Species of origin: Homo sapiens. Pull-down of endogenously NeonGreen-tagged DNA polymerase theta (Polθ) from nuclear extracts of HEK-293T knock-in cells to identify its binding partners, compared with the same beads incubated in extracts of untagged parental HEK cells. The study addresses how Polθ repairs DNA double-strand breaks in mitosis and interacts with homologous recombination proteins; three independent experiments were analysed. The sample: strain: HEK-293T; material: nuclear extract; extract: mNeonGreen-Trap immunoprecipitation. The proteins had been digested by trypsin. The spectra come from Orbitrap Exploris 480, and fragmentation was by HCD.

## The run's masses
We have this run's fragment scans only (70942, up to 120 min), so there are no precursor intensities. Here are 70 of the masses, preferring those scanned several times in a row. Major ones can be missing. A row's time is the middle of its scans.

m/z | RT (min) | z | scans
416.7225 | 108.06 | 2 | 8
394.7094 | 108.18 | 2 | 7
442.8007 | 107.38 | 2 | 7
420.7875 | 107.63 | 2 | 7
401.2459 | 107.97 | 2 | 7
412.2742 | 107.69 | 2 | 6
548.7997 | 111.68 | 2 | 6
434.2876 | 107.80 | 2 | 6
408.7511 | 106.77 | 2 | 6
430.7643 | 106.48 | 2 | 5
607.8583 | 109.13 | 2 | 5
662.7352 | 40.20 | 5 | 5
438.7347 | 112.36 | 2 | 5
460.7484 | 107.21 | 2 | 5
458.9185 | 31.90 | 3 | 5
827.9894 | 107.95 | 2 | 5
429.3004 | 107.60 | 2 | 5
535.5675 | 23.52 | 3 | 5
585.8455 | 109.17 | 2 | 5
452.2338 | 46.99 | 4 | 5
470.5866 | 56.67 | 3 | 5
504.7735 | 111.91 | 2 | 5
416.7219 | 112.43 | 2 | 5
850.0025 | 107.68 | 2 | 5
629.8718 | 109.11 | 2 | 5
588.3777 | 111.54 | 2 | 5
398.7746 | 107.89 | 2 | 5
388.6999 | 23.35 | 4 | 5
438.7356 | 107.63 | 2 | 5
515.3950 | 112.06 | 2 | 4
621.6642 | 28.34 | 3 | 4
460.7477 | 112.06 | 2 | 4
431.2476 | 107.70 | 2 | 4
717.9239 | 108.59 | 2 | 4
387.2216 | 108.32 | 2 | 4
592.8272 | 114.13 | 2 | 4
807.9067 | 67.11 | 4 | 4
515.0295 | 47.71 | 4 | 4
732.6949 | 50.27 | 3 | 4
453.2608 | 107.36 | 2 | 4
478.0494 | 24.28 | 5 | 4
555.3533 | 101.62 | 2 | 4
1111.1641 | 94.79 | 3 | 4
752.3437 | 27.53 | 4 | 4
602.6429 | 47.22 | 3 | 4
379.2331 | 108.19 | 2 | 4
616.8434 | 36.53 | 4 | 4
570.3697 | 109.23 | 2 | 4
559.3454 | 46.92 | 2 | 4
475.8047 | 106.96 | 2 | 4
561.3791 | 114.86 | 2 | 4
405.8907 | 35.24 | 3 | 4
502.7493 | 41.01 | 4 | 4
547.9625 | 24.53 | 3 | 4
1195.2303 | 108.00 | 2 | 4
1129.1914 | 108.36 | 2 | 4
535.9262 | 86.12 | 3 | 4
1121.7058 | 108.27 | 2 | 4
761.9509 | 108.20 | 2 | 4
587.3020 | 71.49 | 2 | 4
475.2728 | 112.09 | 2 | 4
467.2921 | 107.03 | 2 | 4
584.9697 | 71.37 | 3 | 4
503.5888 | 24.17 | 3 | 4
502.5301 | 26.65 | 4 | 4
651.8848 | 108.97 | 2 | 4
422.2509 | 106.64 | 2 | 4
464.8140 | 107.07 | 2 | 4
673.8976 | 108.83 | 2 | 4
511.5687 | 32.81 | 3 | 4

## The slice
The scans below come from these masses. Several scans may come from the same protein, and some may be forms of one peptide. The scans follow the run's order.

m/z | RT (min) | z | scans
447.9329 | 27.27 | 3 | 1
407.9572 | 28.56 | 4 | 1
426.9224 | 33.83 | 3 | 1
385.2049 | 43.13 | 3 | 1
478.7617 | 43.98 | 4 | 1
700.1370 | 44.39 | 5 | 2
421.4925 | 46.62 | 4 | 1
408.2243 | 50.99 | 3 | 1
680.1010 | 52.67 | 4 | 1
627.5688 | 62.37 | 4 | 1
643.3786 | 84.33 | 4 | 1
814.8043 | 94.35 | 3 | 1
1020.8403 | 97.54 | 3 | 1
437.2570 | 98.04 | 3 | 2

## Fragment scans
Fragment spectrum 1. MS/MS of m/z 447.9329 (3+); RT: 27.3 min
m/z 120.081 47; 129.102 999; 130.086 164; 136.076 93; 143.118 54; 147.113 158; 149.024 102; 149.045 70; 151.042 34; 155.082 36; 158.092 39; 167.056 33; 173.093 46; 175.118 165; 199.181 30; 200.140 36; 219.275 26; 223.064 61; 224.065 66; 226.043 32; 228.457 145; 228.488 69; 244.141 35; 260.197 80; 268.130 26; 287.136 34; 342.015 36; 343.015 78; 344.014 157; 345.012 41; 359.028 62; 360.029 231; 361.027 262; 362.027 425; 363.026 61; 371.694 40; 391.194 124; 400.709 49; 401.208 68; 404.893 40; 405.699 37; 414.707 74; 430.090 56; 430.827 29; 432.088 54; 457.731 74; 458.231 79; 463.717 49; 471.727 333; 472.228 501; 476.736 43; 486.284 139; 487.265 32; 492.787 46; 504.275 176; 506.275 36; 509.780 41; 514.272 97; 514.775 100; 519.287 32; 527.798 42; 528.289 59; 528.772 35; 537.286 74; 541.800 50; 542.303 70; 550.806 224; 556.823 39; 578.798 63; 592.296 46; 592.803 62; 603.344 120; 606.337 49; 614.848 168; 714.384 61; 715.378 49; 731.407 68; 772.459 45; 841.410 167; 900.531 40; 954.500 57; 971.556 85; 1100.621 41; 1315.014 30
Marked peaks: 147.113 (y1+ +K), 260.197 (y2+ +L), 772.459 (y6+), 900.531 (y7+ +Q), 971.556 (y8+ +A), 486.284 (y8++), 1100.621 (y9+ +E), 550.806 (y9++), 614.848 (y10++ +K), 541.800 (b9++), 129.102 (y1-H2O+), 130.086 (y1-NH3+), 542.303 (y9-NH3++), 606.337 (y10-NH3++)
Putative peptide: LKEAQLRNELK (very strong, 99%)
Protein: Structural maintenance of chromosomes flexible hinge domain-containing protein 1 (SMCHD1, A6NHR9)
Likely co-fragmented peptide: RRANENSNIQVLSER [z=4] - 175.118 (y1+), 391.194 (y3+), 504.275 (y4+), 603.344 (y5+), 731.407 (y6+)

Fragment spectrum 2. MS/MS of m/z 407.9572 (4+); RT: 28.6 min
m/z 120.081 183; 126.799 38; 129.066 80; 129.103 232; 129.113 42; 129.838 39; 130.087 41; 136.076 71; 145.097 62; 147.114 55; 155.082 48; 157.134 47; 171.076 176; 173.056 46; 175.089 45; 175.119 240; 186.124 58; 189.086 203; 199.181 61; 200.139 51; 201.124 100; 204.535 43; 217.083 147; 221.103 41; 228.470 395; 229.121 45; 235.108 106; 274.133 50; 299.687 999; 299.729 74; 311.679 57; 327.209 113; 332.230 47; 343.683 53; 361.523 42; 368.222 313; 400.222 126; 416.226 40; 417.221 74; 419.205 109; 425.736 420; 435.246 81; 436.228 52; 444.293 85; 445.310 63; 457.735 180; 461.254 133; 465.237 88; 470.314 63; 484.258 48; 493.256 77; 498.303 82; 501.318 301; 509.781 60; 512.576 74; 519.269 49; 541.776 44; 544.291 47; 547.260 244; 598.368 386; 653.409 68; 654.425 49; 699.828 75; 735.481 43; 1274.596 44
Marked peaks: 175.119 (y1+ +R), 343.683 (y5++), 400.222 (y6++ +L), 457.735 (y7++ +D), 493.256 (y8++ +A), 541.776 (y9++ +P), 361.523 (y9+++), 419.205 (b3+ +DFR), 547.260 (b4+ +Q), 274.133 (b4++), 311.679 (y5-CH4SO++), 368.222 (y6-CH4SO++), 425.736 (y7-CH4SO++), 461.254 (y8-CH4SO++), 509.781 (y9-CH4SO++), 235.108 (a2+), 519.269 (a4+), 120.081 (imm F), 129.113 (imm R)
Putative peptide: DFRQPADLAM[Oxidation]HRR (very strong, 99%)
Protein: Zinc finger protein 668 (ZNF668, Q96K58)

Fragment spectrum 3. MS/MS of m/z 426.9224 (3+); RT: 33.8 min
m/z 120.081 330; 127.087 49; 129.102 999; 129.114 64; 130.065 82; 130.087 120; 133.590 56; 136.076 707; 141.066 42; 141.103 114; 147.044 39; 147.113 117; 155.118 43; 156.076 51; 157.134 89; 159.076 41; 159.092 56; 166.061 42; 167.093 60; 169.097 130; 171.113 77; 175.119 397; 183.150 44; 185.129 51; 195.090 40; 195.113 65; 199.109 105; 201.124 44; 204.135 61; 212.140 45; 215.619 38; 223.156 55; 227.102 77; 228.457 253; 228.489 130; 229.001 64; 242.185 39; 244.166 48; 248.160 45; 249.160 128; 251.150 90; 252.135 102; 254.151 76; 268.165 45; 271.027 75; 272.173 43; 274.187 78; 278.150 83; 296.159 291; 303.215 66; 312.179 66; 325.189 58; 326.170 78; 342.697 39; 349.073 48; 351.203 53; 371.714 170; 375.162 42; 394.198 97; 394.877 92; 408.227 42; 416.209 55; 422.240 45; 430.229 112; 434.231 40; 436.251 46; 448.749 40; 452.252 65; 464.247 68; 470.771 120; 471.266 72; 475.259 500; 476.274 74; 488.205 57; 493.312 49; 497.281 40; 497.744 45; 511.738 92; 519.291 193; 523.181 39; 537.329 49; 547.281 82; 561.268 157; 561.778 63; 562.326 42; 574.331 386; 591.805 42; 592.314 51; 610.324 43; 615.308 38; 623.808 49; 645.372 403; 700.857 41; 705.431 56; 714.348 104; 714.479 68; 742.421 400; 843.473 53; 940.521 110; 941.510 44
Marked peaks: 175.119 (y1+ +R), 274.187 (y2+ +V), 475.259 (y4+ +SN), 574.331 (y5+ +V), 645.372 (y6+ +A), 742.421 (y7+ +P), 371.714 (y7++), 843.473 (y8+ +T), 422.240 (y8++), 940.521 (y9+ +P), 470.771 (y9++), 519.291 (y10++ +P), 242.185 (b2+ +IK), 705.431 (b7+), 268.165 (internal PAV), 278.150 (internal PPT-H2O), 296.159 (internal PPT), 464.247 (internal PPTPA), 129.114 (imm R)
Putative peptide: IKPPTPAVSNVR (very strong, 99%)
Protein: Structural maintenance of chromosomes flexible hinge domain-containing protein 1 (SMCHD1, A6NHR9)

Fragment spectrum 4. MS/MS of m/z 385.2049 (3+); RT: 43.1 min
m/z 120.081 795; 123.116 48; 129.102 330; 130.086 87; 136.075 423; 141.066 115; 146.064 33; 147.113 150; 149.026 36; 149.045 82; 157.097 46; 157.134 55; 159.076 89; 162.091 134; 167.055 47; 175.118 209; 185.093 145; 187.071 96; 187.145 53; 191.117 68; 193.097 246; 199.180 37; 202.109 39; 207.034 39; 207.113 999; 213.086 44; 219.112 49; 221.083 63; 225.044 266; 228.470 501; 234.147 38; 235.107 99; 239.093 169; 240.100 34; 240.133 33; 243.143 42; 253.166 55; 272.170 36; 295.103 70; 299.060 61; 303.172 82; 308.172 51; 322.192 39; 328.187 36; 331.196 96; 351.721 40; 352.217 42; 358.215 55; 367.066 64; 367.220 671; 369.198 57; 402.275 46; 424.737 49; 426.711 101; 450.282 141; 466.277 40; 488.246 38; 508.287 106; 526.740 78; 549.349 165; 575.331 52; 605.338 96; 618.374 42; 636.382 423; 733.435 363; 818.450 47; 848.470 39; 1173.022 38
Marked peaks: 147.113 (y1+ +K), 450.282 (y3+ +FR), 549.349 (y4+ +V), 636.382 (y5+ +S), 733.435 (y6+ +P), 367.220 (y6++), 424.737 (y7++ +D), 235.107 (b2+ +SF), 129.102 (y1-H2O+), 130.086 (y1-NH3+), 618.374 (y5-H2O+), 358.215 (y6-H2O++), 207.113 (a2+), 157.097 (internal PS-CO), 159.076 (internal AD-CO), 185.093 (internal PS), 187.071 (internal AD), 191.117 (internal FA-CO), 213.086 (internal DP), 219.112 (internal FA), 120.081 (imm F)
Putative peptide: SFADPSVFRK (very strong, 99%)
Protein: Zinc finger protein 668 (ZNF668, Q96K58)

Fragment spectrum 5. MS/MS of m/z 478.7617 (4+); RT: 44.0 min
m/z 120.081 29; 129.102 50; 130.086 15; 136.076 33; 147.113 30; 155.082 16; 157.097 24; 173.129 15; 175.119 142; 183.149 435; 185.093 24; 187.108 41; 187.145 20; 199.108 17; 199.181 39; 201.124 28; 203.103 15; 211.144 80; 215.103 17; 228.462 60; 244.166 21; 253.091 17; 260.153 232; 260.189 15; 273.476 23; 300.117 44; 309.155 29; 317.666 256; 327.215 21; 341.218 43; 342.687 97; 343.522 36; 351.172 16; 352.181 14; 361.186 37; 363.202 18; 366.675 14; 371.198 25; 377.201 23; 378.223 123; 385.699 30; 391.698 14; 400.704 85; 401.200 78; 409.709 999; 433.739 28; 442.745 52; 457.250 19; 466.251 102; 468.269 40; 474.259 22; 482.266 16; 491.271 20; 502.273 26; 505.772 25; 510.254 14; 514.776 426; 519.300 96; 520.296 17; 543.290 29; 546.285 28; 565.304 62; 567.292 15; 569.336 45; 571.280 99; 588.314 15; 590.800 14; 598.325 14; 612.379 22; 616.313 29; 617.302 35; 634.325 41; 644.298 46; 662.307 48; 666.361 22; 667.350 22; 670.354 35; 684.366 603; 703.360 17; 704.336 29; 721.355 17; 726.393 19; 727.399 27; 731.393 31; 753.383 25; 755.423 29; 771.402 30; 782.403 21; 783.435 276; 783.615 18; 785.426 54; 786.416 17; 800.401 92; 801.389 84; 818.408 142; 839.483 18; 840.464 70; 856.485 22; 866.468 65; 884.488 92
Marked peaks: 175.119 (y1+ +R), 519.300 (y4+ +STR), 260.153 (y4++), 634.325 (y5+ +D), 317.666 (y5++), 721.355 (y6+ +S), 361.186 (y6++), 818.408 (y7+ +P), 409.709 (y7++), 273.476 (y7+++), 466.251 (y8++ +I), 514.776 (y9++ +P), 343.522 (y9+++), 565.304 (y10++ +T), 377.201 (y10+++), 327.215 (b3+ +IGR), 569.336 (b5+ +IE), 684.366 (b6+ +D), 342.687 (b6++), 783.435 (b7+ +V), 884.488 (b8+ +T), 442.745 (b8++), 491.271 (b9++ +P), 502.273 (y4-NH3+), 616.313 (y5-H2O+), 617.302 (y5-NH3+), 309.155 (y5-NH3++), 704.336 (y6-NH3+), 352.181 (y6-H2O++), 800.401 (y7-H2O+), 801.389 (y7-NH3+), 400.704 (y7-H2O++), 401.200 (y7-NH3++), 457.250 (y8-H2O++), 505.772 (y9-H2O++), 666.361 (b6-H2O+), 866.468 (b8-H2O+), 433.739 (b8-H2O++), 482.266 (b9-H2O++), 782.403 (b15-H2O++), 856.485 (a8+), 474.259 (prec-H2O++++), 157.097 (internal PS-CO), 173.129 (internal VT-CO), 183.149 (internal PI-CO), 185.093 (internal PS), 187.108 (internal DV-CO), 199.108 (internal TP), 201.124 (internal VT), 211.144 (internal PI), 215.103 (internal DV), 300.117 (internal PSD), 510.254 (internal PIPSD), 644.298 (internal PSDSTR)
Putative peptide: IGRIEDVTPIPSDSTRR (very strong, 99%)
Protein: Small ribosomal subunit protein uS11 (RPS14, P62263)

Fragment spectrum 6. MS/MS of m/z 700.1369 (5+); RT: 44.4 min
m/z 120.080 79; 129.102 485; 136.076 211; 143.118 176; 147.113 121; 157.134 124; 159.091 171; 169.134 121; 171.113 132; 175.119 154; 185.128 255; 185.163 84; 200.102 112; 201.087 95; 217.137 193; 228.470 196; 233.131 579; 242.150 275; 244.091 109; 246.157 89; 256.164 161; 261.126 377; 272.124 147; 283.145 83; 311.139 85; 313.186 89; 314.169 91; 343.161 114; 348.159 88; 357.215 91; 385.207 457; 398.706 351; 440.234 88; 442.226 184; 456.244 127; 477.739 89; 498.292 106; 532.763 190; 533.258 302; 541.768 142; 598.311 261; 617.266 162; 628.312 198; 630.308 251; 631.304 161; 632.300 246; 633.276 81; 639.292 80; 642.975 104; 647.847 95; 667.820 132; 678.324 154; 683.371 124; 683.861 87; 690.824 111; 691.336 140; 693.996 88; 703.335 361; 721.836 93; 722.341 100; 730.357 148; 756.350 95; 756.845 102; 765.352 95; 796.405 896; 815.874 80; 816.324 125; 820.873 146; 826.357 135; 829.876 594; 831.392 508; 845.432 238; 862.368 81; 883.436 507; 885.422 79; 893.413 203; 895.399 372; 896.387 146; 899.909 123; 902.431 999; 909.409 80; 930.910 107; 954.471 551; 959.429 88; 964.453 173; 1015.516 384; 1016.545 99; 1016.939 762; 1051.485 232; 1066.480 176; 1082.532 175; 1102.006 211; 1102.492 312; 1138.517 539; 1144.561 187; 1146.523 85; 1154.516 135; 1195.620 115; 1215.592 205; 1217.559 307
Marked peaks: none
Putative peptide: unknown
Several fragments fit a peptide of similar m/z: IAAEIAQAEEQAR [z=2] - 175.119 (y1+), 185.128 (b2+), 246.157 (y2+), 256.164 (b3+), 385.207 (b4+), 498.292 (b5+), 632.300 (y5+), 703.335 (y6+), 831.392 (y7+), 902.431 (y8+), 1015.516 (y9+), 1144.561 (y10+), 1215.592 (y11+)

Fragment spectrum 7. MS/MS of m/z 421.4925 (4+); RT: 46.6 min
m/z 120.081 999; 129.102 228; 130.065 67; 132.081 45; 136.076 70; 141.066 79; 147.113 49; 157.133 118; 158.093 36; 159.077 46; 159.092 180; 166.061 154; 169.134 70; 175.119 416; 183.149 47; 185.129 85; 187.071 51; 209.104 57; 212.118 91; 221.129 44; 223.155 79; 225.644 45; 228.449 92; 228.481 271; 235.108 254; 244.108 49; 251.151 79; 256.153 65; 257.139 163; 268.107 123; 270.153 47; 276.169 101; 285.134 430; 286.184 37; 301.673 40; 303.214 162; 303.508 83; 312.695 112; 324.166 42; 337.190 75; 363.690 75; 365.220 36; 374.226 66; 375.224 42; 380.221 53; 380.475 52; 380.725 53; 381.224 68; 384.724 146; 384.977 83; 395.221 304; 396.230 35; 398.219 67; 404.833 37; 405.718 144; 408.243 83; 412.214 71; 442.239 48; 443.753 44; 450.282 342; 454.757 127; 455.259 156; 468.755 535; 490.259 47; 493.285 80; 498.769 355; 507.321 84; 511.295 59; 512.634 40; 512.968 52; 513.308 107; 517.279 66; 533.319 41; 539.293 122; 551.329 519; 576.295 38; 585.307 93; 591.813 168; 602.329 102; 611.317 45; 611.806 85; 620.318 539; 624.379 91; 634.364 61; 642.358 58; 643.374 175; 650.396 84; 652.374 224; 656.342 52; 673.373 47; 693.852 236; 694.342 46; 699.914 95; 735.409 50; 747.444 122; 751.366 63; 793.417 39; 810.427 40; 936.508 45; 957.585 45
Marked peaks: 175.119 (y1+ +R), 303.214 (y2+ +K), 450.282 (y3+ +F), 225.644 (y3++), 551.329 (y4+ +T), 276.169 (y4++), 650.396 (y5+ +V), 747.444 (y6+ +P), 374.226 (y6++), 957.585 (y8+ +PI), 643.374 (y11++ +GDR), 699.914 (y12++ +L), 512.634 (y13+++ +H), 384.724 (y13++++), 285.134 (b2+ +FH), 398.219 (b3+ +L), 363.690 (b6++ +GDR), 412.214 (b7++ +P), 936.508 (b8+ +I), 468.755 (b8++), 517.279 (b9++ +P), 158.093 (y1-NH3+), 286.184 (y2-NH3+), 533.319 (y4-H2O+), 365.220 (y6-H2O++), 634.364 (y11-H2O++), 257.139 (a2+), 223.155 (internal HL-CO), 251.151 (internal HL), 442.239 (internal LGDR), 120.081 (imm F), 384.977 (y13++++ isotope), 512.968 (y13+++ isotope)
Putative peptide: FHLGDRPIPVTFKR (very strong, 99%)
Protein: TraB domain-containing protein (TRABD, Q9H4I3)

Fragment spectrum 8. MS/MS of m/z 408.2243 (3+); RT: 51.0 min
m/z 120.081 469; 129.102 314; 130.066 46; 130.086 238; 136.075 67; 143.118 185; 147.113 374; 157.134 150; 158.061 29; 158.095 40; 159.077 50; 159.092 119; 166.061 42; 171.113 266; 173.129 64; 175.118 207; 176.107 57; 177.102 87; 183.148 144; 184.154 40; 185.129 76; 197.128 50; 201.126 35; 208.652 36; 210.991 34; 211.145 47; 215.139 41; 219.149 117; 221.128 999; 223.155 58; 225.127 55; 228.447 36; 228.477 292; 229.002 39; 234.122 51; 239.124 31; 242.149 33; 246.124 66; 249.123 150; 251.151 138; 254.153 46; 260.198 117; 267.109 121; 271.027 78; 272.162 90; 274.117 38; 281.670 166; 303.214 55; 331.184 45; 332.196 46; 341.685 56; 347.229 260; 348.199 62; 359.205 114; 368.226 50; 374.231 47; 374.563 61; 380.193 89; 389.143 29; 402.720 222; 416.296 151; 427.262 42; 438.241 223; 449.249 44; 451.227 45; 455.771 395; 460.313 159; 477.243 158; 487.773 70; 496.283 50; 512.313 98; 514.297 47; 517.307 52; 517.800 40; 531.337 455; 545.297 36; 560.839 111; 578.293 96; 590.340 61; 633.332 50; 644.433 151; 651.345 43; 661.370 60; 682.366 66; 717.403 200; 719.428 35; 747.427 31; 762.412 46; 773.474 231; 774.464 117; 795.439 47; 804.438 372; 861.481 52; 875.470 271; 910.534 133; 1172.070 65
Marked peaks: 175.118 (y1+ +R), 303.214 (y2+ +K), 416.296 (y3+ +L), 208.652 (y3++), 717.403 (y5+ +WD), 359.205 (y5++), 804.438 (y6+ +S), 402.720 (y6++), 875.470 (y7+ +A), 438.241 (y7++), 487.773 (y8++ +V), 249.123 (b2+ +TF), 158.095 (y1-NH3+), 514.297 (y4-NH3+), 221.128 (a2+), 389.143 (internal SWD), 120.081 (imm F), 159.092 (imm W)
Putative peptide: TFVASWDLKR (very strong, 99%)
Protein: Zinc finger protein 668 (ZNF668, Q96K58)

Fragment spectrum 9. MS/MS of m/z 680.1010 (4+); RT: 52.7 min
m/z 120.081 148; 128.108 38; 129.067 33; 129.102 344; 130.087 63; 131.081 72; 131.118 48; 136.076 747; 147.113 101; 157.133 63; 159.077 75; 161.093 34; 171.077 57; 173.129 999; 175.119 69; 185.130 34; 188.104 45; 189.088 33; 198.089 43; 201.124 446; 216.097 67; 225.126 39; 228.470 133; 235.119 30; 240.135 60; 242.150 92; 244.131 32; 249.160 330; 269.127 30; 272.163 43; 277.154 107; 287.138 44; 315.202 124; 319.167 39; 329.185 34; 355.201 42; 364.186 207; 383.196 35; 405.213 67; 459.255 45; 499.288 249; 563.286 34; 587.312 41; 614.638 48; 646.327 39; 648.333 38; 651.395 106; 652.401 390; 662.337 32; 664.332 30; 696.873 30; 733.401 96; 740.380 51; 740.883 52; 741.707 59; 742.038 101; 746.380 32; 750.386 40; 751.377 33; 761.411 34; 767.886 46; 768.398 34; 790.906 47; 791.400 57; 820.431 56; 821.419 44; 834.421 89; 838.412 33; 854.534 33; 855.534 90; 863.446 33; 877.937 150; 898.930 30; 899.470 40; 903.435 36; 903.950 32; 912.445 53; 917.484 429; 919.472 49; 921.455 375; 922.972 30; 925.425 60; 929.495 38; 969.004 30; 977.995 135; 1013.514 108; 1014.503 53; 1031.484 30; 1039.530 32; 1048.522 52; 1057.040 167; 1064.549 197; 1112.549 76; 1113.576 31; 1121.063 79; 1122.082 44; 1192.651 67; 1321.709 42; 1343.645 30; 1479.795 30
Marked peaks: 147.113 (y1+ +K), 315.202 (y3+ +PA), 499.288 (y5+ +PS), 733.401 (y7+ +PH), 820.431 (y8+ +S), 917.484 (y9+ +P), 1064.549 (y10+ +F), 1192.651 (y11+ +K), 696.873 (y13++ +AE), 740.380 (y14++ +S), 790.906 (y15++ +T), 834.421 (y16++ +S), 877.937 (y17++ +S), 921.455 (y18++ +S), 614.638 (y18+++), 977.995 (y19++ +L), 1013.514 (y20++ +A), 1057.040 (y21++ +S), 1121.063 (y22++ +Q), 201.124 (b2+ +TV), 364.186 (b3+ +Y), 129.102 (y1-H2O+), 130.087 (y1-NH3+), 899.470 (y9-H2O+), 912.445 (y18-H2O++), 969.004 (y19-H2O++), 1048.522 (y21-NH3++), 1112.549 (y22-NH3++), 459.255 (b4-H2O+), 587.312 (b5-H2O+), 746.380 (b7-NH3+), 173.129 (a2+), 131.081 (internal SA-CO), 157.133 (internal AL-CO), 159.077 (internal SA), 161.093 (internal ST-CO), 171.077 (internal ST-H2O), 185.130 (internal AL), 188.104 (internal QS-CO), 189.088 (internal ST), 198.089 (internal QS-H2O), 216.097 (internal QS), 235.119 (internal PH), 242.150 (internal LQ), 249.160 (internal YL-CO), 272.163 (internal SAL), 277.154 (internal YL), 329.185 (internal LQS), 405.213 (internal YLQ), 120.081 (imm F), 136.076 (imm Y), 740.883 (y14++ isotope)
Putative peptide: TVYLQSALSSSTSAEKFPSPHPSPAK (very strong, 99%)
Protein: Etoposide-induced protein 2.4 homolog (EI24, O14681)

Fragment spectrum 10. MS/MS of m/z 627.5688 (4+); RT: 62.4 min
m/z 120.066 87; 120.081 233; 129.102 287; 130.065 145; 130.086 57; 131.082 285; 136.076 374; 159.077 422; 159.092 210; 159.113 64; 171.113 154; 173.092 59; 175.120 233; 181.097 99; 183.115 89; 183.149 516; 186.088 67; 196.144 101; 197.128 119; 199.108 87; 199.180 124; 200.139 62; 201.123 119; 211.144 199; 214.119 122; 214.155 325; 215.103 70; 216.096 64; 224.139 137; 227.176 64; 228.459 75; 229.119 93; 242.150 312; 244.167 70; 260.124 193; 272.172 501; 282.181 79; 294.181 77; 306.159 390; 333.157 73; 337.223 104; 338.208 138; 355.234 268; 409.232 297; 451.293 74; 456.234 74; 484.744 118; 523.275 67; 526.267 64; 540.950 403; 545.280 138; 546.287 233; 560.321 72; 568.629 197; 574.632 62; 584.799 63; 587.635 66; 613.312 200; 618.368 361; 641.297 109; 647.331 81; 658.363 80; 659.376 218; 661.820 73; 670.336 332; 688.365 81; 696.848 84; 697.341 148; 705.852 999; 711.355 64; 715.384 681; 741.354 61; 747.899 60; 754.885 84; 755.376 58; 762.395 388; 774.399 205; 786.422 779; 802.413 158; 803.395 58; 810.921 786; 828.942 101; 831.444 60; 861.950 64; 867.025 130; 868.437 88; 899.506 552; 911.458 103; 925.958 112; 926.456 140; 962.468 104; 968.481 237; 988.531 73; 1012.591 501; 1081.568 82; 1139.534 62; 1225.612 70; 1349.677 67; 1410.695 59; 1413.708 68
Marked peaks: 175.120 (y1+ +R), 306.159 (y2+ +M), 526.267 (y8++), 647.331 (y10++ +LE), 711.355 (y11++ +Q), 754.885 (y12++ +S), 868.437 (y14++ +LN), 925.958 (y15++ +D), 229.119 (b2+ +LD), 803.395 (y13-NH3++), 201.123 (a2+), 136.076 (imm Y), 926.456 (y15++ isotope)
Putative peptide: LDSVNKDLNSQLEYLRTPDMR (strong, 90%)
Protein: Structural maintenance of chromosomes flexible hinge domain-containing protein 1 (SMCHD1, A6NHR9)
Likely co-fragmented peptide: QLLLQLNQQR [z=2] - 242.150 (b2+), 355.234 (b3+), 545.280 (y4+), 658.363 (y5+), 786.422 (y6+), 899.506 (y7+), 1012.591 (y8+)

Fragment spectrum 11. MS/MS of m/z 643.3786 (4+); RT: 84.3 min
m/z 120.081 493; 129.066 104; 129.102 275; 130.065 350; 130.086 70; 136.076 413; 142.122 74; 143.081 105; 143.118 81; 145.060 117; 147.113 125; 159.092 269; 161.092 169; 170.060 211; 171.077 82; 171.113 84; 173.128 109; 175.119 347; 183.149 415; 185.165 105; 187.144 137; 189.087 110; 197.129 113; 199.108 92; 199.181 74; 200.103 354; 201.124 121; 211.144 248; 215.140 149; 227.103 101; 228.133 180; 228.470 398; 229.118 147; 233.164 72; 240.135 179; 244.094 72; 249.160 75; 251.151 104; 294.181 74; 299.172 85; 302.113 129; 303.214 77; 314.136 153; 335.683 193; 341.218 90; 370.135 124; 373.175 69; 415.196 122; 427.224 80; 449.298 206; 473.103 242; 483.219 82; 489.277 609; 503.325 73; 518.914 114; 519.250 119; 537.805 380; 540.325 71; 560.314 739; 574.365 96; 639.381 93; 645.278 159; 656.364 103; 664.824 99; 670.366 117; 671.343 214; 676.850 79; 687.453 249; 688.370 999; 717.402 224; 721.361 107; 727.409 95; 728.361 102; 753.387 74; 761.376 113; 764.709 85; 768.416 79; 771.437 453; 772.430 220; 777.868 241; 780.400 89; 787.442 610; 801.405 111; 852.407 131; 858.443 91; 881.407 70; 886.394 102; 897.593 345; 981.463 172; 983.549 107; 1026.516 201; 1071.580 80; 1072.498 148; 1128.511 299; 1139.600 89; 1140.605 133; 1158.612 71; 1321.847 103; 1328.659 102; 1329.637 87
Marked peaks: 147.113 (y1+ +K), 303.214 (y2+ +R), 503.325 (y4+ +SL), 574.365 (y5+ +A), 687.453 (y6+ +I), 897.593 (y8+ +PI), 449.298 (y8++), 1321.847 (y12+), 215.140 (b2+ +IT), 129.102 (y1-H2O+), 130.086 (y1-NH3+), 197.129 (b2-H2O+), 187.144 (a2+)
Putative peptide: ITENGLEIEHIPITLPIIASLRK (strong, 90%)
Protein: Protein C3orf33 (C3orf33, Q6P1S2)

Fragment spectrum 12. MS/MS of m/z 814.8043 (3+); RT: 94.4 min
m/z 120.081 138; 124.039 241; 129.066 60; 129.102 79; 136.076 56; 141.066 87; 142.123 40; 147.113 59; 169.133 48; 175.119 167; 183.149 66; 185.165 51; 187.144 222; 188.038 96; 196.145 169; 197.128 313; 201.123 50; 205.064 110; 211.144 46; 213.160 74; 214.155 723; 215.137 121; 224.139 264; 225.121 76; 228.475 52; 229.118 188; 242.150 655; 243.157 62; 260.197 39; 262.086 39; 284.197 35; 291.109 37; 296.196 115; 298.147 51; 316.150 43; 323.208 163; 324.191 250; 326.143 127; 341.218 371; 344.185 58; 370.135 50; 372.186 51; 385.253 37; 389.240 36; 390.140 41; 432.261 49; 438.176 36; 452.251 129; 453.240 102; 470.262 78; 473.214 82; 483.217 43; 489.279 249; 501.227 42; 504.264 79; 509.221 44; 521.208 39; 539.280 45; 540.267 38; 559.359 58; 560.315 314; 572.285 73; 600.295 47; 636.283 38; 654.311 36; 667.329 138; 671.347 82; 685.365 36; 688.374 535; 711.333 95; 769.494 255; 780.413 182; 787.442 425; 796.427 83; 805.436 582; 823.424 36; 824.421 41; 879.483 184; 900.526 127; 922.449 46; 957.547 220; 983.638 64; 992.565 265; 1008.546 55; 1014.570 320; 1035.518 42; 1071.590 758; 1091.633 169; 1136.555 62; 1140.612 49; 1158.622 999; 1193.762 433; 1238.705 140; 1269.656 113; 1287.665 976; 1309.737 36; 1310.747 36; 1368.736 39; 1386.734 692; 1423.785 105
Against scan 11, this peptide measures about 128.09 Da lighter. The peaks in common include that scan's b2+. Moved by the same mass, divided by the ion's charge: that scan's y2+ to 175.119 (y1+ here), y6+ to 559.359 (y5+ here), y8+ to 769.494 (y7+ here), y8++ to 385.253 (y7++ here), y12+ to 1193.762 (y11+ here).
Marked peaks: 175.119 (y1+ +R), 559.359 (y5+), 769.494 (y7+ +PI), 385.253 (y7++), 983.638 (y9+ +TL), 1193.762 (y11+ +PI), 215.137 (b2+ +IT), 344.185 (b3+ +E), 1136.555 (b10+), 197.128 (b2-H2O+), 187.144 (a2+)
Putative peptide: ITENGLEIEHIPITLPIIASLR (strong, 90%)
Protein: Protein C3orf33 (C3orf33, Q6P1S2)
Likely co-fragmented peptide: GM[Oxidation]GGAFVLVLYDEIK [z=2] - 147.113 (y1+), 205.064 (b2+), 260.197 (y2+), 262.086 (b3+), 389.240 (y3+), 504.264 (y4+), 636.283 (b7+), 667.329 (y5+), 780.413 (y6+), 879.483 (y7+), 992.565 (y8+), 1091.633 (y9+), 1238.705 (y10+), 1309.737 (y11+), 1423.785 (y13+)

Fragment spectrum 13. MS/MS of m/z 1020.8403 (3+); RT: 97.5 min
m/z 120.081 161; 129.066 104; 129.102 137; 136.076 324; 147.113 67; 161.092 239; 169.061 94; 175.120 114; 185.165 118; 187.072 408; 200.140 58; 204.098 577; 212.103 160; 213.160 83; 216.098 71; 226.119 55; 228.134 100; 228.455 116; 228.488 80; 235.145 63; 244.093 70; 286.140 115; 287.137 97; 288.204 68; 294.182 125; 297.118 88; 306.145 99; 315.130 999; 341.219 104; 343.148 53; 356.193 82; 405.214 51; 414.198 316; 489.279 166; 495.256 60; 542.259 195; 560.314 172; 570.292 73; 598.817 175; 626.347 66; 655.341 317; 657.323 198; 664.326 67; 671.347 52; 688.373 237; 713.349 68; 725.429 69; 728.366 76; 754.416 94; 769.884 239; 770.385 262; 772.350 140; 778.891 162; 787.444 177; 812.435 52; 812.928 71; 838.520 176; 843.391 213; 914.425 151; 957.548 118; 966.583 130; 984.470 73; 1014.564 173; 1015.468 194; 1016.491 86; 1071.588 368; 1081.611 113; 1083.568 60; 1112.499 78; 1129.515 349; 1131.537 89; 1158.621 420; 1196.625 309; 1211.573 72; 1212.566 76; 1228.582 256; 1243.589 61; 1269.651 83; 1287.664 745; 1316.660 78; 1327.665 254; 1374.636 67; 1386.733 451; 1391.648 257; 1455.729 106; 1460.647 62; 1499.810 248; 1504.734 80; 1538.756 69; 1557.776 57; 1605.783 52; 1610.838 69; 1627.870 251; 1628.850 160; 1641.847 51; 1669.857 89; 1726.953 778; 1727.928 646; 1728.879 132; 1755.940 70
Marked peaks: 147.113 (y1+ +K), 294.182 (y2+ +F), 570.292 (y4+ +FE), 657.323 (y5+ +S), 772.350 (y6+ +D), 843.391 (y7+ +A), 914.425 (y8+ +A), 1015.468 (y9+ +T), 1129.515 (y10+ +N), 1228.582 (y11+ +V), 1391.648 (y12+ +Y), 1504.734 (y13+ +L), 1605.783 (y14+ +T), 213.160 (b2+ +IV), 725.429 (b6+), 838.520 (b7+ +I), 966.583 (b8+ +Q), 1081.611 (b9+ +D), 1196.625 (b10+ +D), 598.817 (b10++), 1327.665 (b11+ +M), 1455.729 (b12+ +Q), 728.366 (b12++), 778.891 (b13++ +T), 1669.857 (b14+ +L), 129.102 (y1-H2O+), 405.214 (y3-H2O+), 1112.499 (y10-NH3+), 1374.636 (y12-NH3+), 1538.756 (b13-H2O+), 769.884 (b13-H2O++), 770.385 (b13-NH3++), 185.165 (a2+), 287.137 (internal NTA), 120.081 (imm F), 136.076 (imm Y)
Putative peptide: IVNLREIQDDMQTLYVNTAADSFEFK (very strong, 99%)
Protein: Structural maintenance of chromosomes flexible hinge domain-containing protein 1 (SMCHD1, A6NHR9)

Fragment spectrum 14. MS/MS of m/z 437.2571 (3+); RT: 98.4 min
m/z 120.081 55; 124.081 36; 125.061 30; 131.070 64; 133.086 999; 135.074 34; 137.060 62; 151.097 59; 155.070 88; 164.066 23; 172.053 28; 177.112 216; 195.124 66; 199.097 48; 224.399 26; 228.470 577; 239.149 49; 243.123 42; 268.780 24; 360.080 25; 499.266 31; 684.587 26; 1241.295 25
Marked peaks: none
Putative peptide: no peptide assigned

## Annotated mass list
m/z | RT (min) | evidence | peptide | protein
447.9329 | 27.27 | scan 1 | LKEAQLRNELK | SMCHD1
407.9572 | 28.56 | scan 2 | DFRQPADLAM[Oxidation]HRR | ZNF668
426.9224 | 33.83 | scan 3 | IKPPTPAVSNVR | SMCHD1
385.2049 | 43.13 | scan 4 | SFADPSVFRK | ZNF668
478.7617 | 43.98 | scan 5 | IGRIEDVTPIPSDSTRR | RPS14
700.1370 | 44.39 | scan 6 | unlabelled | -
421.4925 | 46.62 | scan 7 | FHLGDRPIPVTFKR | TRABD
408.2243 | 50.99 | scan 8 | TFVASWDLKR | ZNF668
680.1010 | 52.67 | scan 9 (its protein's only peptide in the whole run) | TVYLQSALSSSTSAEKFPSPHPSPAK | EI24 (rests on one peptide)
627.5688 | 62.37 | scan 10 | LDSVNKDLNSQLEYLRTPDMR | SMCHD1
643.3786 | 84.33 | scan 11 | ITENGLEIEHIPITLPIIASLRK | C3orf33
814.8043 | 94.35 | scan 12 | ITENGLEIEHIPITLPIIASLR | C3orf33
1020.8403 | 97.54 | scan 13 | IVNLREIQDDMQTLYVNTAADSFEFK | SMCHD1
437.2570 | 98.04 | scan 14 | unlabelled | -

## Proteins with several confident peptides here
- Scans 1, 3, 10 and 13: 4 peptides of Structural maintenance of chromosomes flexible hinge domain-containing protein 1 (SMCHD1, A6NHR9). These scans cover residues 389-414, 1495-1506, 1663-1673 and 1919-1939 of its 2005 residues.
- Scans 2, 4 and 8: 3 peptides of Zinc finger protein 668 (ZNF668, Q96K58). These scans cover residues 176-185, 316-328 and 344-353 of its 619 residues.
- Scans 11 and 12: 2 peptides of Protein C3orf33 (C3orf33, Q6P1S2). These scans cover residues 86-108 of its 294 residues.